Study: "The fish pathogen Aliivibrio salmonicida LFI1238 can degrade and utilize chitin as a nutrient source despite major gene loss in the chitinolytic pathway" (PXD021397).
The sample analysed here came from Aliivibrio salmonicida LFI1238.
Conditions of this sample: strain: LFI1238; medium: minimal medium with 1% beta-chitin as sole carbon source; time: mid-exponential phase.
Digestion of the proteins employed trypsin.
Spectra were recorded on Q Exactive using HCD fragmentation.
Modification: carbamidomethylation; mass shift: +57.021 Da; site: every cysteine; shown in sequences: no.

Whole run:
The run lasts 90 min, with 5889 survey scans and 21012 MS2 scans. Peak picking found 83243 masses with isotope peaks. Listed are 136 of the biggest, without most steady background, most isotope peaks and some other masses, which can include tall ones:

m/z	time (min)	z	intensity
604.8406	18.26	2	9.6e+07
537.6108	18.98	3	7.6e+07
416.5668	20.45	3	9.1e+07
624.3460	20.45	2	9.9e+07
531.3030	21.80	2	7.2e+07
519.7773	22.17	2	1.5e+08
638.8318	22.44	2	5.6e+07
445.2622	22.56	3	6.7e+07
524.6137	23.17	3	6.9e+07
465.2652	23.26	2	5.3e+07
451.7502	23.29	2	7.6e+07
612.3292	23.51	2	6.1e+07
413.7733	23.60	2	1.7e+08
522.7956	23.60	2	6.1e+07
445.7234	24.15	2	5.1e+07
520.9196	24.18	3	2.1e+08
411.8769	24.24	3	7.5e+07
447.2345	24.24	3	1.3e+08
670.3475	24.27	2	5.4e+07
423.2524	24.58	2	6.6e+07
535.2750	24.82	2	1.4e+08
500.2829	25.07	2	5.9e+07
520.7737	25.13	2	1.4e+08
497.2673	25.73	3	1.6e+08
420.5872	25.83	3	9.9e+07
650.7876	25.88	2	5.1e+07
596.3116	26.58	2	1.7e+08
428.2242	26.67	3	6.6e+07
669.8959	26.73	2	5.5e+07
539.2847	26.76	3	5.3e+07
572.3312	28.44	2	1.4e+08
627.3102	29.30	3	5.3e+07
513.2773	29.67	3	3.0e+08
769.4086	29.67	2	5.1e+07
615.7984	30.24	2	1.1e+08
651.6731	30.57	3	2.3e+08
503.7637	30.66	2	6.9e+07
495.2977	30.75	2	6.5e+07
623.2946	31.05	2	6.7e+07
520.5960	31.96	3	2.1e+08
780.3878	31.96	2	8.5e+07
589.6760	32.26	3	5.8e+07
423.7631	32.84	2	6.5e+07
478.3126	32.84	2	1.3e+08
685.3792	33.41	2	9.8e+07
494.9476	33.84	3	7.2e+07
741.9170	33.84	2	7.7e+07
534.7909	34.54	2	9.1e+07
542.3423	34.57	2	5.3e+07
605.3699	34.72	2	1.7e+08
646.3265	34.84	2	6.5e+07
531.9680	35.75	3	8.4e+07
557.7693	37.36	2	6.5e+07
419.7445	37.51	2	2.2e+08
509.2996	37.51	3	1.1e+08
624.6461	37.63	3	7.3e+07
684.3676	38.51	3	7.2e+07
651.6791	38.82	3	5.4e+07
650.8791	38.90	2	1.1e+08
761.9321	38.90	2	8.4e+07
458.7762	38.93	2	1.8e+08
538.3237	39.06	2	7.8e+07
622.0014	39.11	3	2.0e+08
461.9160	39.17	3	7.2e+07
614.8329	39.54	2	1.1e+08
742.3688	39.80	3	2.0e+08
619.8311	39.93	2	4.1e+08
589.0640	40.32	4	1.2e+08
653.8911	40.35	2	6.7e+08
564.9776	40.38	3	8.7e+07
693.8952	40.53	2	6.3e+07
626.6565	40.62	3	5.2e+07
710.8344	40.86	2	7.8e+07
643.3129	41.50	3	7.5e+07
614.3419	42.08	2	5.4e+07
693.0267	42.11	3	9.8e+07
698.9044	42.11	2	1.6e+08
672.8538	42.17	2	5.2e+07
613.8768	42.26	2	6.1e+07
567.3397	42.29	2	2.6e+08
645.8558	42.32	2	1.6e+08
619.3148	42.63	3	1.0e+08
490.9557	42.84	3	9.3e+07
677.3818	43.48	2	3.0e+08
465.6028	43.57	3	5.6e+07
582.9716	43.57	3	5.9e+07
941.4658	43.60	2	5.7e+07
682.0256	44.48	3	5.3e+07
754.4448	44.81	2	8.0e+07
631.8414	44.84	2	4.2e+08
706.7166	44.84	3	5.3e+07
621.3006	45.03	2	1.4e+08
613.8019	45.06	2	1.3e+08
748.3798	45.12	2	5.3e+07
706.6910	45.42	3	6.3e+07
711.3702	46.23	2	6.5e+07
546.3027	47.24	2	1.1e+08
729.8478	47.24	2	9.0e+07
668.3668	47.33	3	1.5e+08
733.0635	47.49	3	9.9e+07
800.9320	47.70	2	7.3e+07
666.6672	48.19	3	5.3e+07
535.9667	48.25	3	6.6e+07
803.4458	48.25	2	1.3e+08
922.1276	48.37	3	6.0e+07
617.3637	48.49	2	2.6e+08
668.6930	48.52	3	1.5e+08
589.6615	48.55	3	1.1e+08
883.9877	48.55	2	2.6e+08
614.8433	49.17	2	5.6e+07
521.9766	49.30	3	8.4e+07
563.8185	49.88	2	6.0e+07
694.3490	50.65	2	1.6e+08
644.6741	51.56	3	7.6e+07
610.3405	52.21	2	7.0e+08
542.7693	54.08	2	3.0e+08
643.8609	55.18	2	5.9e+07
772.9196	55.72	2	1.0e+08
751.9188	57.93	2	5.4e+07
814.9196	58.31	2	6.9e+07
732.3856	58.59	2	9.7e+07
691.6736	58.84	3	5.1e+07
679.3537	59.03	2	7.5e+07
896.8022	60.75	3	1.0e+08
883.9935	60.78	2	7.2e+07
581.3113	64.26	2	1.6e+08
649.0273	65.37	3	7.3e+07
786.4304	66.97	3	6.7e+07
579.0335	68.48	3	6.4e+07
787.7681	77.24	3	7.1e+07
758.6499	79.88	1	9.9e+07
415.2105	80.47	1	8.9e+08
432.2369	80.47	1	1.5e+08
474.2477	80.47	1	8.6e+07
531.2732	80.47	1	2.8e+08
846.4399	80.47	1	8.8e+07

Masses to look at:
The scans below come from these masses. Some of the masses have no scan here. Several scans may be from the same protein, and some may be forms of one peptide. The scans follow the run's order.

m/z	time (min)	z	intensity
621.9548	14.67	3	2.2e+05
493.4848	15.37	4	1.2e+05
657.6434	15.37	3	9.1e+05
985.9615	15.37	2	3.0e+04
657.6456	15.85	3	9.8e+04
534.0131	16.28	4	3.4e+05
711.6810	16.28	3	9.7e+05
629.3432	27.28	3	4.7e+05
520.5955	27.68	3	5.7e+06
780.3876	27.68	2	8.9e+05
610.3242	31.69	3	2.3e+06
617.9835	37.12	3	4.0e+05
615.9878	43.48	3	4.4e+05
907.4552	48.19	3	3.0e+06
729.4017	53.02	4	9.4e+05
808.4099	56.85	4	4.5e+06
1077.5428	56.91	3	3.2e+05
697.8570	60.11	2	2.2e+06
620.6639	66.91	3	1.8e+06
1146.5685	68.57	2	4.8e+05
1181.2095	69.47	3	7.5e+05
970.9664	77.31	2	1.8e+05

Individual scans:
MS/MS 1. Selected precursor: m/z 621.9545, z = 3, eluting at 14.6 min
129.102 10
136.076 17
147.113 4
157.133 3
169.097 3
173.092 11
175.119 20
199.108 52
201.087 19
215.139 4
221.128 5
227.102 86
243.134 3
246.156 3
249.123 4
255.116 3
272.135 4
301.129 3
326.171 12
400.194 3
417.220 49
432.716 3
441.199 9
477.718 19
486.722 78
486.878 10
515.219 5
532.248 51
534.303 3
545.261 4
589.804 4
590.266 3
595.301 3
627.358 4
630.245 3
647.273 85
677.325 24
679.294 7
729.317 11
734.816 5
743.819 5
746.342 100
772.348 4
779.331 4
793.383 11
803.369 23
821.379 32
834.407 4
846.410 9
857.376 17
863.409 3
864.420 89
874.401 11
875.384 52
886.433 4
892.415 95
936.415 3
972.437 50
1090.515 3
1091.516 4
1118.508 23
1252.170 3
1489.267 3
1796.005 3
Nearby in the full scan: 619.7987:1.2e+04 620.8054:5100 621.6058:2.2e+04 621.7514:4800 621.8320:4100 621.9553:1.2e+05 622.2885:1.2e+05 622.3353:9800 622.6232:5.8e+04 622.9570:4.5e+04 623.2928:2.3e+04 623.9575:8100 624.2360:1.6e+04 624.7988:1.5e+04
Match: LYREDGSAPEVDDQNR
Certainty: firm
From: Enoyl-[acyl-carrier-protein] reductase [NADH] (fabV, B6EHQ2)
Marked peaks:
  136.08 Y immonium
  169.10 internal AP
  175.12 y1
  199.11 internal PE-CO
  227.10 internal PE
  272.14 y2-NH3
  326.17 internal PEV
  400.19 y3-NH3
  417.22 y3
  441.20 internal PEVD
  477.72 y8-H2O^2
  486.72 y8^2
  515.22 y4-NH3
  532.25 y4
  630.25 y5-NH3
  647.27 y5
  677.33 b5
  729.32 y6-NH3
  746.34 y6
  793.38 a7
  803.37 b7-H2O
  821.38 b7
  857.38 y7-H2O
  864.42 a8
  874.40 b8-H2O
  875.38 y7
  892.42 b8
  972.44 y8
  1090.52 a10
  1091.52 a10 M+1
  1118.51 b10

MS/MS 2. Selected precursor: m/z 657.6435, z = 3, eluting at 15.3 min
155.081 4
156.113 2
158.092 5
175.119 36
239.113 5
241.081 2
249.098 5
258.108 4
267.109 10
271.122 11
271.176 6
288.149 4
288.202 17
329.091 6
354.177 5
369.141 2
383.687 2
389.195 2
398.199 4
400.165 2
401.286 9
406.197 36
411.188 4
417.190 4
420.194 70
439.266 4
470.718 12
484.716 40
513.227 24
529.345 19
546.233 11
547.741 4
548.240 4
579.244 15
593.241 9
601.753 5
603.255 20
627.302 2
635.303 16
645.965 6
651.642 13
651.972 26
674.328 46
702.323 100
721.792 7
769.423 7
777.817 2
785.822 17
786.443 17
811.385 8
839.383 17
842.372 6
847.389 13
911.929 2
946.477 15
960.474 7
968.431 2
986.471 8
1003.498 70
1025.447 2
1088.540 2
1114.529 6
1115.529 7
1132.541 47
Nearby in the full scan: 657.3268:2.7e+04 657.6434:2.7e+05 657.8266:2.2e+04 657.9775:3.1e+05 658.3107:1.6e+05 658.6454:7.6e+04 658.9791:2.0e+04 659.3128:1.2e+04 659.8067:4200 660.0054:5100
Match: MREEGVHEGCQEQILR
Certainty: firm
From: Enoyl-[acyl-carrier-protein] reductase [NADH] (fabV, B6EHQ2)
Marked peaks:
  158.09 y1-NH3
  175.12 y1
  239.11 internal HE-CO
  249.10 internal HE-H2O
  258.11 internal QE
  267.11 internal HE
  271.12 b2-NH3
  271.18 y2-NH3
  288.15 b2
  288.20 y2
  389.20 a3
  400.17 b3-NH3
  401.29 y3
  411.19 b7-H2O^2
  417.19 b3
  420.19 b7^2
  484.72 b8^2
  513.23 b9^2
  529.35 y4
  546.23 b4
  593.24 b10^2
  603.26 b5
  635.30 y10^2
  651.64 p-H2O^3
  651.97 p-NH3^3
  674.33 a6
  702.32 b6
  721.79 b12^2
  769.42 y6-NH3
  785.82 b13^2
  786.44 y6
  811.39 a7
  839.38 b7
  911.93 y15-NH3^2
  946.48 y7
  968.43 b8
  986.47 y8-NH3
  1003.50 y8
  1025.45 b9
  1114.53 y9-H2O
  1115.53 y9-H2O M+1
  1132.54 y9

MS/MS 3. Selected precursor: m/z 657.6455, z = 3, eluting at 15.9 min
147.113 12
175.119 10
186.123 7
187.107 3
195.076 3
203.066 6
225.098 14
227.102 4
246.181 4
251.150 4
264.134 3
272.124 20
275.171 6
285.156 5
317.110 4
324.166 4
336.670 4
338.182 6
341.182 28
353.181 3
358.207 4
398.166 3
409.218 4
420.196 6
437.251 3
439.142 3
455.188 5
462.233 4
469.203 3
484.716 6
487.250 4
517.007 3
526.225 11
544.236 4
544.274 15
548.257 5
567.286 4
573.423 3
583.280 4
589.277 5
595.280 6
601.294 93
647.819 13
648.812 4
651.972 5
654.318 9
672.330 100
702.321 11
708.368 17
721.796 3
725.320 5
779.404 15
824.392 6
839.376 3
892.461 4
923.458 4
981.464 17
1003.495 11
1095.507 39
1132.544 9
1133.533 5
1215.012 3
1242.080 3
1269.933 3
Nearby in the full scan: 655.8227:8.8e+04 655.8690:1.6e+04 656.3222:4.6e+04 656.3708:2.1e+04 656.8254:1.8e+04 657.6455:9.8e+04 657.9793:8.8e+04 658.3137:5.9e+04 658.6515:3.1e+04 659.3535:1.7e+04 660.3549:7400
Same precursor as scan 2. Recurring here: that scan's b6, b7, b7^2, b8^2, b12^2, y1, y8 and y9.
Match: MREEGVHEGCQEQILR
Certainty: good
From: Enoyl-[acyl-carrier-protein] reductase [NADH] (fabV, B6EHQ2)
Marked peaks:
  175.12 y1
  420.20 b7^2
  484.72 b8^2
  651.97 p-NH3^3
  702.32 b6
  721.80 b12^2
  839.38 b7
  1003.50 y8
  1132.54 y9

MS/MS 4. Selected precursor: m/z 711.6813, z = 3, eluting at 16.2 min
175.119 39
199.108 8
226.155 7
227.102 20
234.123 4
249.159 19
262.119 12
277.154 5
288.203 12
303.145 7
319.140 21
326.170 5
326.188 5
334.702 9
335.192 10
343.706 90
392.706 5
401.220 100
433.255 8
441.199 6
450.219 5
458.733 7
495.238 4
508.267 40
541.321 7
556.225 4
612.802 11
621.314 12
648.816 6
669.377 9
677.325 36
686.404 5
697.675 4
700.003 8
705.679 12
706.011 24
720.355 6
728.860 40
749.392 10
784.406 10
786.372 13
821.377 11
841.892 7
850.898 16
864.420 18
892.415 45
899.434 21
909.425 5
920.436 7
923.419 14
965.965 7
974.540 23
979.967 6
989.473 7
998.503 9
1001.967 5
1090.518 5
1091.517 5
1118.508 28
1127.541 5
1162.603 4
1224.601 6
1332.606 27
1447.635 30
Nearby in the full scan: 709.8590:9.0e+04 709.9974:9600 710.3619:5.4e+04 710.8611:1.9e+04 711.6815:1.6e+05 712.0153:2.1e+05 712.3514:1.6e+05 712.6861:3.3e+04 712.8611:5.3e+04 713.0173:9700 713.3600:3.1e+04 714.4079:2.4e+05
Compared with scan 1, this peptide measures about 269.18 Da heavier. Shared peaks include that scan's b5, b7, b8, b10 and y1. Shifted by that mass, divided by the ion's charge: that scan's y3 to 686.40 (y5 here), y8^2 to 621.31 (y10^2 here).
Match: LYREDGSAPEVDDQNRLR
Certainty: firm
From: Enoyl-[acyl-carrier-protein] reductase [NADH] (fabV, B6EHQ2)
Marked peaks:
  175.12 y1
  199.11 internal PE-CO
  227.10 internal PE
  249.16 a2
  277.15 b2
  288.20 y2
  326.17 internal PEV
  335.19 y5-NH3^2
  343.71 y5^2
  392.71 y6-NH3^2
  401.22 y6^2
  433.26 b3
  441.20 internal PEVD
  450.22 y7-NH3^2
  458.73 y7^2
  495.24 b9^2
  508.27 y8^2
  541.32 y4-NH3
  556.23 internal PEVDD
  612.80 y10-NH3^2
  621.31 y10^2
  669.38 y5-NH3
  677.33 b5
  686.40 y5
  705.68 p-H2O^3
  706.01 p-NH3^3
  728.86 y13^2
  784.41 y6-NH3
  786.37 y14^2
  821.38 b7
  841.89 y15-H2O^2
  850.90 y15^2
  864.42 a8
  892.42 b8
  899.43 y7-NH3
  920.44 y16-NH3^2
  923.42 b16^2
  979.97 b17^2
  989.47 b9
  998.50 y8-NH3
  1001.97 y17-NH3^2
  1090.52 a10
  1091.52 a10 M+1
  1118.51 b10
  1127.54 y9-NH3
  1224.60 y10-NH3
  1332.61 b12
  1447.64 b13

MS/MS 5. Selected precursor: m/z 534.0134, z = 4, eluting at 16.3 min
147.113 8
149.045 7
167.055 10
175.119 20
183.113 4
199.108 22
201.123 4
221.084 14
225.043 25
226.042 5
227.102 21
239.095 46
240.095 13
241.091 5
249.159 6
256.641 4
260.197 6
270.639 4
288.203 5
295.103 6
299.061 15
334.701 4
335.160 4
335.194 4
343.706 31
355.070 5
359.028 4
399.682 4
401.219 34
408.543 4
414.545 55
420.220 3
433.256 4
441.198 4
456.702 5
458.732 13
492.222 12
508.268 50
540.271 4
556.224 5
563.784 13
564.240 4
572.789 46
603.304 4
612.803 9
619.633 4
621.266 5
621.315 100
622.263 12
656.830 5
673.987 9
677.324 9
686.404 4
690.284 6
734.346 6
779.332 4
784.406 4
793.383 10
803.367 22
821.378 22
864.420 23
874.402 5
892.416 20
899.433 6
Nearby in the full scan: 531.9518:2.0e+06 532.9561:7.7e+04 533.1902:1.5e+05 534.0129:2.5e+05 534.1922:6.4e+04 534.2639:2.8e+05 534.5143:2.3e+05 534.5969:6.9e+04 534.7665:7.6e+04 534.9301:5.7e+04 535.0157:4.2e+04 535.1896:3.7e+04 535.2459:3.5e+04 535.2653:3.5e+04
The same neutral mass as scan 4, in a different charge state and at about the same time. Recurring here: scan 4's y1, y2, y5, y5^2, y6^2, y7^2, y8^2 and y10^2.
Match: LYREDGSAPEVDDQNRLR
Certainty: firm
From: Enoyl-[acyl-carrier-protein] reductase [NADH] (fabV, B6EHQ2)
Marked peaks:
  175.12 y1
  199.11 internal PE-CO
  227.10 internal PE
  249.16 a2
  288.20 y2
  335.19 y5-NH3^2
  343.71 y5^2
  401.22 y6^2
  414.55 y10^3
  433.26 b3
  441.20 internal PEVD
  458.73 y7^2
  508.27 y8^2
  556.22 internal PEVDD
  563.78 y9-H2O^2
  564.24 internal YRED
  572.79 y9^2
  612.80 y10-NH3^2
  619.63 y16^3
  621.32 y10^2
  656.83 y11^2
  673.99 y17^3
  677.32 b5
  686.40 y5
  734.35 b6
  784.41 y6-NH3
  793.38 a7
  803.37 b7-H2O
  821.38 b7
  864.42 a8
  874.40 b8-H2O
  892.42 b8
  899.43 y7-NH3

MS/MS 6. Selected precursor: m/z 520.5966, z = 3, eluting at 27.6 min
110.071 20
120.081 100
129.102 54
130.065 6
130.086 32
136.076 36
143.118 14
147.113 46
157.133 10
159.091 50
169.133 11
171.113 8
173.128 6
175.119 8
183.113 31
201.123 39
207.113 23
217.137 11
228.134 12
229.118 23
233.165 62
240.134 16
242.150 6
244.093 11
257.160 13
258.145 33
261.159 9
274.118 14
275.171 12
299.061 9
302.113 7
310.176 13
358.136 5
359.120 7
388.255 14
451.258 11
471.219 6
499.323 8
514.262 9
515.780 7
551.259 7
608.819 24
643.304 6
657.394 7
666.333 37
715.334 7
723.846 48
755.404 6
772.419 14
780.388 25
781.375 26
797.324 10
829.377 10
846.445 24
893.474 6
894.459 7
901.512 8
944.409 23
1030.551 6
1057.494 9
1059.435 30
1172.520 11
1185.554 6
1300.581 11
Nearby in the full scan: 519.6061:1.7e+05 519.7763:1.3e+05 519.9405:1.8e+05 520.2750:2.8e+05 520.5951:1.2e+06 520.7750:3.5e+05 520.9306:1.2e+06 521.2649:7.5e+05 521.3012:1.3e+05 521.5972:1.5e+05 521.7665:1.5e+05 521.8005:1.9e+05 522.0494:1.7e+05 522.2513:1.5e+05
Match: LDDWELREDIQK
Certainty: firm
From: Enoyl-[acyl-carrier-protein] reductase [NADH] (fabV, B6EHQ2)
Marked peaks:
  129.10 y1-H2O
  130.09 y1-NH3
  147.11 y1
  159.09 W immonium
  201.12 a2
  229.12 b2
  257.16 y2-H2O
  258.15 y2-NH3
  275.17 y2
  388.26 y3
  451.26 y7^2
  514.26 internal LRED
  515.78 y8^2
  608.82 y9^2
  643.30 b10^2
  666.33 y10^2
  715.33 y11-NH3^2
  723.85 y11^2
  780.39 p^2
  901.51 y7
  1030.55 y8
  1057.49 b8
  1172.52 b9

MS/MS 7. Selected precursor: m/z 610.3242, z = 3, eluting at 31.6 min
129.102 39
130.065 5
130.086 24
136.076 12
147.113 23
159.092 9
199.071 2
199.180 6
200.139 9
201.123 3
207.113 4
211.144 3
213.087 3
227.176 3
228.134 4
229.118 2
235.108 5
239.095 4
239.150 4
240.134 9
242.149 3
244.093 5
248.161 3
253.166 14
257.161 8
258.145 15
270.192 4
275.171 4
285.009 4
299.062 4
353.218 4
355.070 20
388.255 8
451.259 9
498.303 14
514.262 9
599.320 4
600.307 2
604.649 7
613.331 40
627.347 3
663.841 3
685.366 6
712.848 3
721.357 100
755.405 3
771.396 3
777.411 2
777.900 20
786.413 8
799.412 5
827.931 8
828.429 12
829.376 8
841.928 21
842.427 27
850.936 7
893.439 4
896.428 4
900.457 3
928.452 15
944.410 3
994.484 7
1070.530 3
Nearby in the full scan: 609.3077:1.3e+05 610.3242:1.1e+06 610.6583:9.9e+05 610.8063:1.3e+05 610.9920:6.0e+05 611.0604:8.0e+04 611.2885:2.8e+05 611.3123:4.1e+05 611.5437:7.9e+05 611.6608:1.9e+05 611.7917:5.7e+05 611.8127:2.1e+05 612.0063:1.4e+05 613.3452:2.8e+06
Relative to scan 6, the neutral mass is about 269.18 Da heavier. Shared peaks include scan 6's y1, y2, y3 and y7^2. Moved by the same mass, divided by the ion's charge: scan 6's b2 to 498.30 (b4 here), b10^2 to 777.90 (b12^2 here).
Match: LRLDDWELREDIQK
Certainty: firm
From: Enoyl-[acyl-carrier-protein] reductase [NADH] (fabV, B6EHQ2)
Marked peaks:
  129.10 y1-H2O
  130.09 y1-NH3
  147.11 y1
  159.09 W immonium
  201.12 internal LD-CO
  229.12 internal LD
  242.15 internal IQ
  253.17 b2-NH3
  257.16 y2-H2O
  258.15 y2-NH3
  270.19 b2
  275.17 y2
  388.26 y3
  451.26 y7^2
  498.30 b4
  514.26 internal LRED
  599.32 b9^2
  600.31 y9-NH3^2
  604.65 p-NH3^3
  613.33 b5
  663.84 b10^2
  712.85 b11-NH3^2
  721.36 b11^2
  771.40 y6-NH3
  777.90 b12^2
  799.41 b6
  841.93 b13^2
  842.43 b13^2 M+1
  900.46 a7
  928.45 b7

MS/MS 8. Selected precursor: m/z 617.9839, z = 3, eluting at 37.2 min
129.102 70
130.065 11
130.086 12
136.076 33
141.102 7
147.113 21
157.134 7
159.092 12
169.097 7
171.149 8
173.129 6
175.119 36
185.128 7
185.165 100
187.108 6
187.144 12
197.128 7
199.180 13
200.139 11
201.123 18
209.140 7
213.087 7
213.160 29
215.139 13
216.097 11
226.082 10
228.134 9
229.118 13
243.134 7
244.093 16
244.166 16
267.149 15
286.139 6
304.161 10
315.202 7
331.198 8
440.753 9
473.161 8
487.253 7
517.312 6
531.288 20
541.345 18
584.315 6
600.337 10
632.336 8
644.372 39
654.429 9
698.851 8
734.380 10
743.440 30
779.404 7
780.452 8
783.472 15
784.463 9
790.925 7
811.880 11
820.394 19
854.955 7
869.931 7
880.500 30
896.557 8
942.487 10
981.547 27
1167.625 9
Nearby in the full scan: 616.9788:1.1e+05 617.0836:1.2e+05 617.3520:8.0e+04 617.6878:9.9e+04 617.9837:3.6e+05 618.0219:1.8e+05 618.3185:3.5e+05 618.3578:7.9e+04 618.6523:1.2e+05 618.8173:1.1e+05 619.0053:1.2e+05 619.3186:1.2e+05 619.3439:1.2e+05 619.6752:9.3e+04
Match: IVNENDWTHVINIER
Certainty: firm
From: Uncharacterized protein (VSAL_I0163, B6EPC0)
Marked peaks:
  159.09 W immonium
  175.12 y1
  185.17 a2
  200.14 internal IN-CO
  213.16 b2
  215.14 internal IE-CO
  216.10 internal NE-CO
  226.08 internal NE-H2O
  228.13 internal IN
  243.13 internal IE
  244.09 internal NE
  304.16 y2
  440.75 y7^2
  473.16 internal NEND
  531.29 y4
  584.32 y9^2
  644.37 y5
  698.85 y11^2
  743.44 y6
  811.88 y13-NH3^2
  820.39 y13^2
  869.93 y14^2
  880.50 y7
  981.55 y8
  1167.63 y9

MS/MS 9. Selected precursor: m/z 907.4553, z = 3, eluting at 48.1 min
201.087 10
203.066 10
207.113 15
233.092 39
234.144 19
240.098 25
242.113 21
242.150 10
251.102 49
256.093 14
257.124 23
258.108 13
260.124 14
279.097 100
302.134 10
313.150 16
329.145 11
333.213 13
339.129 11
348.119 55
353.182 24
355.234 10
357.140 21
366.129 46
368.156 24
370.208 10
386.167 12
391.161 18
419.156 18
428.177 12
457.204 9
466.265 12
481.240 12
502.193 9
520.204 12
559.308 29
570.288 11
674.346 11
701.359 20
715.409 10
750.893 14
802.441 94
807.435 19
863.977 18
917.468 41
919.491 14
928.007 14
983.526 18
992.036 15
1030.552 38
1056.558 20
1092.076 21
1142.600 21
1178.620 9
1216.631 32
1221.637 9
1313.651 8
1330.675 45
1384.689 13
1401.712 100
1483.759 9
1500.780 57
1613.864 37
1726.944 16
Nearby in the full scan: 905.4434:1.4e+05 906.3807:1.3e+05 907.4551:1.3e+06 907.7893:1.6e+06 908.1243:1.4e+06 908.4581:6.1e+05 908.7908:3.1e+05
Match: YDSATAEQQLLVANWLDSRPEVSK
Certainty: firm
From: DUF469 domain-containing protein (VSAL_I1301, B6EK36)
Marked peaks:
  201.09 internal AE
  203.07 internal DS
  234.14 y2
  240.10 internal EQ-H2O
  242.11 internal SAT-H2O
  242.15 internal QL
  251.10 a2
  257.12 internal QQ
  258.11 internal EQ
  260.12 internal SAT
  279.10 b2
  302.13 internal TAE
  329.15 internal AEQ
  333.21 y3
  348.12 b3-H2O
  355.23 internal QLL
  366.13 b3
  368.16 internal EQQ-H2O
  370.21 internal QQL
  386.17 internal EQQ
  419.16 b4-H2O
  457.20 internal AEQQ
  520.20 b5-H2O
  559.31 y5
  701.36 y12^2
  715.41 y6
  750.89 y13^2
  802.44 y7
  807.44 y14^2
  863.98 y15^2
  917.47 y8
  919.49 y16-NH3^2
  928.01 y16^2
  983.53 y17-NH3^2
  992.04 y17^2
  1030.55 y9
  1056.56 y18^2
  1092.08 y19^2
  1142.60 y20^2
  1216.63 y10
  1221.64 y22^2
  1313.65 y11-NH3
  1330.68 y11
  1384.69 y12-NH3
  1401.71 y12
  1483.76 y13-NH3
  1500.78 y13
  1613.86 y14
  1726.94 y15

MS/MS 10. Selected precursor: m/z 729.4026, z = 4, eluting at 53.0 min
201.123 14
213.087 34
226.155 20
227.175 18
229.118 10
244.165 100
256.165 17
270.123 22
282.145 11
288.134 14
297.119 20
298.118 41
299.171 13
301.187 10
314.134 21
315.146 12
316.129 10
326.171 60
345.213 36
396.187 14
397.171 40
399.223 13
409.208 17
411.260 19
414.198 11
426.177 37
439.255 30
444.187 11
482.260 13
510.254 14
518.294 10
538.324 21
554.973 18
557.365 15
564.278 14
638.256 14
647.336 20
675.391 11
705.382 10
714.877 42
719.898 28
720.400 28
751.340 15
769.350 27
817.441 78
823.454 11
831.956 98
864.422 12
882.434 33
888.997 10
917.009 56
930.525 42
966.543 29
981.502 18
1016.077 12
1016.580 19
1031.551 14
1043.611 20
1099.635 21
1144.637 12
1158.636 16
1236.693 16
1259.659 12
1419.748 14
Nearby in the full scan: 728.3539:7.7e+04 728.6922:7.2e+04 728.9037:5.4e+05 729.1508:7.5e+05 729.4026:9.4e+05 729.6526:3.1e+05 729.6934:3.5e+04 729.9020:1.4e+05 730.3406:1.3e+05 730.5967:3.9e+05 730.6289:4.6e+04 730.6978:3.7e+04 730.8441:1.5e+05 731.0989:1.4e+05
Match: EWQPDLIVVGLPTDLHGKELDVITPK at M+2
Certainty: firm
From: Putative pre-16S rRNA nuclease (VSAL_I0546, B6EMV2)
Marked peaks:
  201.12 internal DL-CO
  213.09 internal PD
  226.16 y2-H2O
  227.18 internal LI
  229.12 internal DL
  244.17 y2
  256.17 internal VVG
  288.13 a2
  298.12 b2-H2O
  314.13 internal PTD
  315.15 internal WQ
  316.13 b2
  326.17 internal PDL
  345.21 y3
  411.26 internal VITP
  426.18 b3-H2O
  439.26 internal PDLI
  444.19 b3
  538.32 internal PDLIV
  554.97 y15^3
  557.37 y5
  564.28 internal PTDLH
  638.26 b5-H2O
  675.39 y12^2
  751.34 b6-H2O
  769.35 b6
  831.96 y15^2
  864.42 b7-H2O
  882.43 b7
  917.01 y17^2
  966.54 y18^2
  981.50 b8
  1016.08 y19^2
  1016.58 y19^2 M+1
  1099.64 y10
  1236.69 y11

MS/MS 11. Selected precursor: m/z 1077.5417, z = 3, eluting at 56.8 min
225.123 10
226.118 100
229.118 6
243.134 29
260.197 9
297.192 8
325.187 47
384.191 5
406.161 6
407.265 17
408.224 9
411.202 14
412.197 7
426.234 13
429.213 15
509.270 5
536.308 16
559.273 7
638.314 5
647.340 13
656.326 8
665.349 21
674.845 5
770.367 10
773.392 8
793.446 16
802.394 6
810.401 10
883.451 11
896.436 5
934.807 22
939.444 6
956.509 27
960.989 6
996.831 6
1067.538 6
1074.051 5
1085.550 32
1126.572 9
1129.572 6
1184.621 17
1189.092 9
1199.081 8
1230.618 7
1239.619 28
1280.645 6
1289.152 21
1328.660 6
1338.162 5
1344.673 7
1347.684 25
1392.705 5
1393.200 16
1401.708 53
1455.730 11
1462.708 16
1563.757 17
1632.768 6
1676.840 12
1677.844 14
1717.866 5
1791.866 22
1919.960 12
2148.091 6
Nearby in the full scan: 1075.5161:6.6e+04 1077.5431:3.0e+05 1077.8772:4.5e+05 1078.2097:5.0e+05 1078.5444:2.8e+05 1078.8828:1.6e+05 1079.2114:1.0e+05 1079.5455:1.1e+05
Match: ELWPQVTTENLKDLTDYVEYKEEFLK
Certainty: firm
From: Enoyl-[acyl-carrier-protein] reductase [NADH] (fabV, B6EHQ2)
Marked peaks:
  225.12 b2-H2O
  226.12 internal PQ
  229.12 internal DL
  243.13 b2
  260.20 y2
  325.19 internal PQV
  406.16 internal EEF
  407.27 y3
  411.20 b3-H2O
  412.20 internal WPQ
  426.23 internal PQVT
  429.21 b3
  536.31 y4
  647.34 y5-H2O
  656.33 internal PQVTTE
  665.35 y5
  793.45 y6
  896.44 y14^2
  934.81 y23^3
  956.51 y7
  996.83 y24^3
  1067.54 y8-H2O
  1074.05 y17^2
  1085.55 y8
  1129.57 y18-H2O^2
  1184.62 y9
  1189.09 y19^2
  1230.62 y20-H2O^2
  1239.62 y20^2
  1280.65 y21-NH3^2
  1289.15 y21^2
  1344.67 y22-NH3^2
  1347.68 y10
  1392.71 y23-H2O^2
  1393.20 y23-NH3^2
  1401.71 y23^2
  1462.71 y11
  1563.76 y12
  1676.84 y13
  1677.84 y13 M+1
  1791.87 y14
  1919.96 y15

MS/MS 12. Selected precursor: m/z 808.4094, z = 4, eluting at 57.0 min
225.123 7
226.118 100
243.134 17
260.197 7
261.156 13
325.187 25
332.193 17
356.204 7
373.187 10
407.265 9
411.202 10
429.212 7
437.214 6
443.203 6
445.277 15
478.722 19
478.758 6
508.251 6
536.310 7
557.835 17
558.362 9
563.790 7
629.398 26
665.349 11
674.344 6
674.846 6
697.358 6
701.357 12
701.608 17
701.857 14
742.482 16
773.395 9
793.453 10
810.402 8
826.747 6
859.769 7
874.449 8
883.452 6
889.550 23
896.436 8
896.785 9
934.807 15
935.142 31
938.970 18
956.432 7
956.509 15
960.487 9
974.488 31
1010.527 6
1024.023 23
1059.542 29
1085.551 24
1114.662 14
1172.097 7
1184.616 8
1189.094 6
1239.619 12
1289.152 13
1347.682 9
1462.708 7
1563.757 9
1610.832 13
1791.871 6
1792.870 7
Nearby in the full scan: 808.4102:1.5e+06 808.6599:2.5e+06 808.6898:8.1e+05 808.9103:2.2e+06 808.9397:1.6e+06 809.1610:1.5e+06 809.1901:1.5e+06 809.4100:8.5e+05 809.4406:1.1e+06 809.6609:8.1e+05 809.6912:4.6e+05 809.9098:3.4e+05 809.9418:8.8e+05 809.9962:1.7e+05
The same neutral mass as scan 11, in a different charge state and at about the same time. Recurring here: scan 11's y11, y12, y14, y14^2, y19^2, y20^2, y21^2 and y23^3.
Match: ELWPQVTTENLKDLTDYVEYKEEFLK
Certainty: firm
From: Enoyl-[acyl-carrier-protein] reductase [NADH] (fabV, B6EHQ2)
Marked peaks:
  225.12 b2-H2O
  243.13 b2
  260.20 y2
  325.19 internal PQV
  407.27 y3
  411.20 b3-H2O
  429.21 b3
  478.76 y7^2
  508.25 b4-H2O
  536.31 y4
  665.35 y5
  674.34 y10^2
  674.85 y10^2 M+1
  701.36 y23^4
  701.61 y23^4 M+1
  701.86 y23^4 M+2
  793.45 y6
  826.75 y20^3
  859.77 y21^3
  896.44 y14^2
  934.81 y23^3
  935.14 y23^3 M+1
  956.51 y7
  960.49 y15^2
  1085.55 y8
  1184.62 y9
  1189.09 y19^2
  1239.62 y20^2
  1289.15 y21^2
  1347.68 y10
  1462.71 y11
  1563.76 y12
  1791.87 y14
  1792.87 y14 M+1

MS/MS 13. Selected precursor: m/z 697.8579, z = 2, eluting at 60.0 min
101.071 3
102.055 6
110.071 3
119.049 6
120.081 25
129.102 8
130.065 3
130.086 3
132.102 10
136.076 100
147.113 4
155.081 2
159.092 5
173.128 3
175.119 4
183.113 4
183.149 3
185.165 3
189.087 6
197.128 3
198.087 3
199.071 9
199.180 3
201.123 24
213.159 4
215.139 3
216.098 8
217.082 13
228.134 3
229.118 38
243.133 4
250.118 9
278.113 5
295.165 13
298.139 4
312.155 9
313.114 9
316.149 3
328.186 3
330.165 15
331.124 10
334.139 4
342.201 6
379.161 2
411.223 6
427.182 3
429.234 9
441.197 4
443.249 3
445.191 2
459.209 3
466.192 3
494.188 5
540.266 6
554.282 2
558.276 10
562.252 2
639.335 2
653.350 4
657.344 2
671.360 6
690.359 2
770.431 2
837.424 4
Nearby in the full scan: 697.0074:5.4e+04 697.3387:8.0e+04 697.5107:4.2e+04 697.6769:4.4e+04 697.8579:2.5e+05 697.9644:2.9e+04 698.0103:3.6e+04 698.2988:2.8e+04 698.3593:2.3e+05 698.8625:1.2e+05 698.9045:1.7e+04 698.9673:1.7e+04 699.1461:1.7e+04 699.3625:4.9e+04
Match: VEISELVDTNYL
Certainty: firm
From: DUF469 domain-containing protein (VSAL_I1301, B6EK36)
Marked peaks:
  102.06 E immonium
  132.10 y1
  136.08 Y immonium
  185.17 internal LV-CO
  189.09 internal SE-CO
  198.09 internal TN-H2O
  199.07 internal SE-H2O
  201.12 a2
  213.16 internal LV
  215.14 internal EI-CO
  216.10 internal TN
  217.08 internal SE
  229.12 b2
  243.13 internal EI
  250.12 internal NY-CO
  278.11 internal NY
  295.17 y2
  298.14 internal VDT-H2O
  312.16 internal EIS-H2O
  313.11 internal DTN-H2O
  316.15 internal VDT
  328.19 internal LVD
  330.17 internal EIS
  331.12 internal DTN
  342.20 b3
  379.16 internal TNY
  411.22 b4-H2O
  429.23 b4
  443.25 internal ISEL
  459.21 internal EISE
  494.19 internal DTNY
  540.27 b5-H2O
  558.28 b5
  653.35 b6-H2O
  671.36 b6
  770.43 b7

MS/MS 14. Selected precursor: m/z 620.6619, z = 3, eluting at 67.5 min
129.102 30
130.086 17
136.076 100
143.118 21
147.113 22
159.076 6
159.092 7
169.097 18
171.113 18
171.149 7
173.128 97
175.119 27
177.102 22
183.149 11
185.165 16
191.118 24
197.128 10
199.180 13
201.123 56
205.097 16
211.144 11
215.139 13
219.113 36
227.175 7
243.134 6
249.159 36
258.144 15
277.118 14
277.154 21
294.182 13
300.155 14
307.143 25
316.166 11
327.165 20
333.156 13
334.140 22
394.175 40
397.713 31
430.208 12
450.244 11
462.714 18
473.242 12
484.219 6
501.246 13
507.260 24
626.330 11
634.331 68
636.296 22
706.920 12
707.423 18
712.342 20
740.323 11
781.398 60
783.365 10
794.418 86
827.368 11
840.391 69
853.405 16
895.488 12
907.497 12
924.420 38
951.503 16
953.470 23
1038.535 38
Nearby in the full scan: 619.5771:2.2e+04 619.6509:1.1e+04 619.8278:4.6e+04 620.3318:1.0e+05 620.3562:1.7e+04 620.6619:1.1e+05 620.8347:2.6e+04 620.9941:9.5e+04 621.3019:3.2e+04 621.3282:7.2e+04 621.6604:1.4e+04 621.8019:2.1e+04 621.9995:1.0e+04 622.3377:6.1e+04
Match: LYLGEFAILGFELSCK
Certainty: firm
From: DUF469 domain-containing protein (VSAL_I1301, B6EK36)
Marked peaks:
  129.10 y1-H2O
  130.09 y1-NH3
  136.08 Y immonium
  147.11 y1
  249.16 a2
  277.15 b2
  300.16 internal LGE
  307.14 y2
  334.14 internal GEF
  394.18 y3
  507.26 y4
  634.33 y11-NH3^2
  636.30 y5
  783.37 y6
  794.42 b7
  840.39 y7
  907.50 b8
  953.47 y8

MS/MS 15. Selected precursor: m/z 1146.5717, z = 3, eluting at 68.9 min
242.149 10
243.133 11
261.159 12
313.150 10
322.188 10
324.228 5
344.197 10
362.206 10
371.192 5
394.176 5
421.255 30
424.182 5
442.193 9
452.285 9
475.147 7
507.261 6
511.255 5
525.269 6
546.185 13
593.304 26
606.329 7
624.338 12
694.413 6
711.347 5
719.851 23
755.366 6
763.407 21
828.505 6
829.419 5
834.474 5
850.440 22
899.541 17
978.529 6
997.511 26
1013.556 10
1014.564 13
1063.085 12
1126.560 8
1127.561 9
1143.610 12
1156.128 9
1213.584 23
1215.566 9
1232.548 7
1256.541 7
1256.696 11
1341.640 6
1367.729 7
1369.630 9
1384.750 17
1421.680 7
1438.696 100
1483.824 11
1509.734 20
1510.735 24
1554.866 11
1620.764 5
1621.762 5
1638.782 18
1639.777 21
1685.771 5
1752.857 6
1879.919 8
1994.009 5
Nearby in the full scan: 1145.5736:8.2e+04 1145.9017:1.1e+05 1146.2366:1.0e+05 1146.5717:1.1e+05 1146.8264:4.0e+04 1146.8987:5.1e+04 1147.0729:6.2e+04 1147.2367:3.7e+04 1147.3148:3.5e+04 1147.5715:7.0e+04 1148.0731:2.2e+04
Match: unassigned

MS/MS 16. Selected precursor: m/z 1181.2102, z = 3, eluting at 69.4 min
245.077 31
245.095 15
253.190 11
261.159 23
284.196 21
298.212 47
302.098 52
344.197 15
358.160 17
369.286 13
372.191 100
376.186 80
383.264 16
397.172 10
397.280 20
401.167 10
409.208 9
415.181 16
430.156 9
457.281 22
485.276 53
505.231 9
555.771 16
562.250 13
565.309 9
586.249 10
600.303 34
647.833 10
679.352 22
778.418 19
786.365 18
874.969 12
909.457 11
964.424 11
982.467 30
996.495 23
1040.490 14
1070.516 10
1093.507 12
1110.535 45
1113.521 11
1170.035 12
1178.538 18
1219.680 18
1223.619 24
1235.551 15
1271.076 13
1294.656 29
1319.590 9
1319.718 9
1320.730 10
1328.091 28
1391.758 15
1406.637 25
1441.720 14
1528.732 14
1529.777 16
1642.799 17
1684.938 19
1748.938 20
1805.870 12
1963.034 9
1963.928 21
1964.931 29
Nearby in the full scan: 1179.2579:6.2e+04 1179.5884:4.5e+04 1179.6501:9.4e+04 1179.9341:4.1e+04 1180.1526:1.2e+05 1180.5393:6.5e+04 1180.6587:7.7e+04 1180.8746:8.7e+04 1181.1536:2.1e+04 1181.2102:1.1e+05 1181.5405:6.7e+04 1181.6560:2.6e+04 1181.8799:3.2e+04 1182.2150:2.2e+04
Match: no peptide assigned

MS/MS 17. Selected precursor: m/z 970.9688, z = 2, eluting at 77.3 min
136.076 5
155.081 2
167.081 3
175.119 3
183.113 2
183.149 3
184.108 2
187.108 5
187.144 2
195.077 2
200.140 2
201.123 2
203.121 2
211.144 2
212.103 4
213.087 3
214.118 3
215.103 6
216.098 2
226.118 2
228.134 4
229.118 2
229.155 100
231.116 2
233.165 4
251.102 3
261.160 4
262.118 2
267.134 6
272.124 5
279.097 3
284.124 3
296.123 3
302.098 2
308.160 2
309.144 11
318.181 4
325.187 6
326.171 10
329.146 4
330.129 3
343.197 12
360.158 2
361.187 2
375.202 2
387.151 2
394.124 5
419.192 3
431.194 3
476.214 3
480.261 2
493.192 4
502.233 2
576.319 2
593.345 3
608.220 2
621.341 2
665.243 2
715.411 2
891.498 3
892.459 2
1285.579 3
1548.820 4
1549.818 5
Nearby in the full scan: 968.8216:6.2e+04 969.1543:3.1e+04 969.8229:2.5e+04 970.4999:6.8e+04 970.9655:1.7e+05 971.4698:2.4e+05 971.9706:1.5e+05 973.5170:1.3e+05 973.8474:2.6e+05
Match: LFGFGVDGVDYDVDVNPL
Certainty: good
From: Enoyl-[acyl-carrier-protein] reductase [NADH] (fabV, B6EHQ2)
Marked peaks:
  136.08 Y immonium
  184.11 internal NP-CO
  187.11 internal VD-CO
  211.14 y2-H2O
  212.10 internal NP
  214.12 internal VN
  215.10 internal VD
  229.16 y2
  233.17 a2
  251.10 internal DY-CO
  261.16 b2
  262.12 internal GFG
  272.12 internal GVD
  279.10 internal DY
  318.18 b3
  325.19 y3-H2O
  326.17 y3-NH3
  329.15 internal DVN
  330.13 internal DVD
  343.20 y3
  361.19 internal GFGV
  387.15 internal DGVD
  394.12 internal DYD
  419.19 internal FGVD
  493.19 internal VDYD
  593.35 a6
  621.34 b6
  892.46 b9
  1285.58 b12

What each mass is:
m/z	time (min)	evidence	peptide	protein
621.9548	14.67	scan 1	LYREDGSAPEVDDQNR	fabV
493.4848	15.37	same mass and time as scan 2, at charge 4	MREEGVHEGCQEQILR	fabV
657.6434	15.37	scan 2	MREEGVHEGCQEQILR	fabV
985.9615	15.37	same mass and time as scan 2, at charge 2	MREEGVHEGCQEQILR	fabV
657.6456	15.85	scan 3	MREEGVHEGCQEQILR	fabV
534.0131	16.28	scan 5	LYREDGSAPEVDDQNRLR	fabV
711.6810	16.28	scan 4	LYREDGSAPEVDDQNRLR	fabV
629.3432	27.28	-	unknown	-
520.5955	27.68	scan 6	LDDWELREDIQK	fabV
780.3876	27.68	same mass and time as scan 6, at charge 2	LDDWELREDIQK	fabV
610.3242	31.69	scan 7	LRLDDWELREDIQK	fabV
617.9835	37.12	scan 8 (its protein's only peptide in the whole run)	IVNENDWTHVINIER	Uncharacterized protein (B6EPC0) (rests on one peptide)
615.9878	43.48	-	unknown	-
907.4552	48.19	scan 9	YDSATAEQQLLVANWLDSRPEVSK	DUF469 domain-containing protein (B6EK36)
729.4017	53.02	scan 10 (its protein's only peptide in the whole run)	EWQPDLIVVGLPTDLHGKELDVITPK at M+2	VSAL_I0546 (rests on one peptide)
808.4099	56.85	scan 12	ELWPQVTTENLKDLTDYVEYKEEFLK	fabV
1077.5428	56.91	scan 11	ELWPQVTTENLKDLTDYVEYKEEFLK	fabV
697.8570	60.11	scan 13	VEISELVDTNYL	DUF469 domain-containing protein (B6EK36)
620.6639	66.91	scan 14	LYLGEFAILGFELSCK	DUF469 domain-containing protein (B6EK36)
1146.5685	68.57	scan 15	unknown	-
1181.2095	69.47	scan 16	unknown	-
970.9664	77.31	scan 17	LFGFGVDGVDYDVDVNPL	fabV

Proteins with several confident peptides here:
- Scans 1, 2, 3, 4, 5, 6, 7, 11, 12 and 17: 7 peptides of Enoyl-[acyl-carrier-protein] reductase [NADH] (fabV, B6EHQ2). These scans cover residues 295-310, 316-345 and 349-392 of its 400 residues.
- Scans 9, 13 and 14: 3 peptides of DUF469 domain-containing protein (VSAL_I1301, B6EK36). These scans cover residues 17-32 and 77-112 of its 112 residues.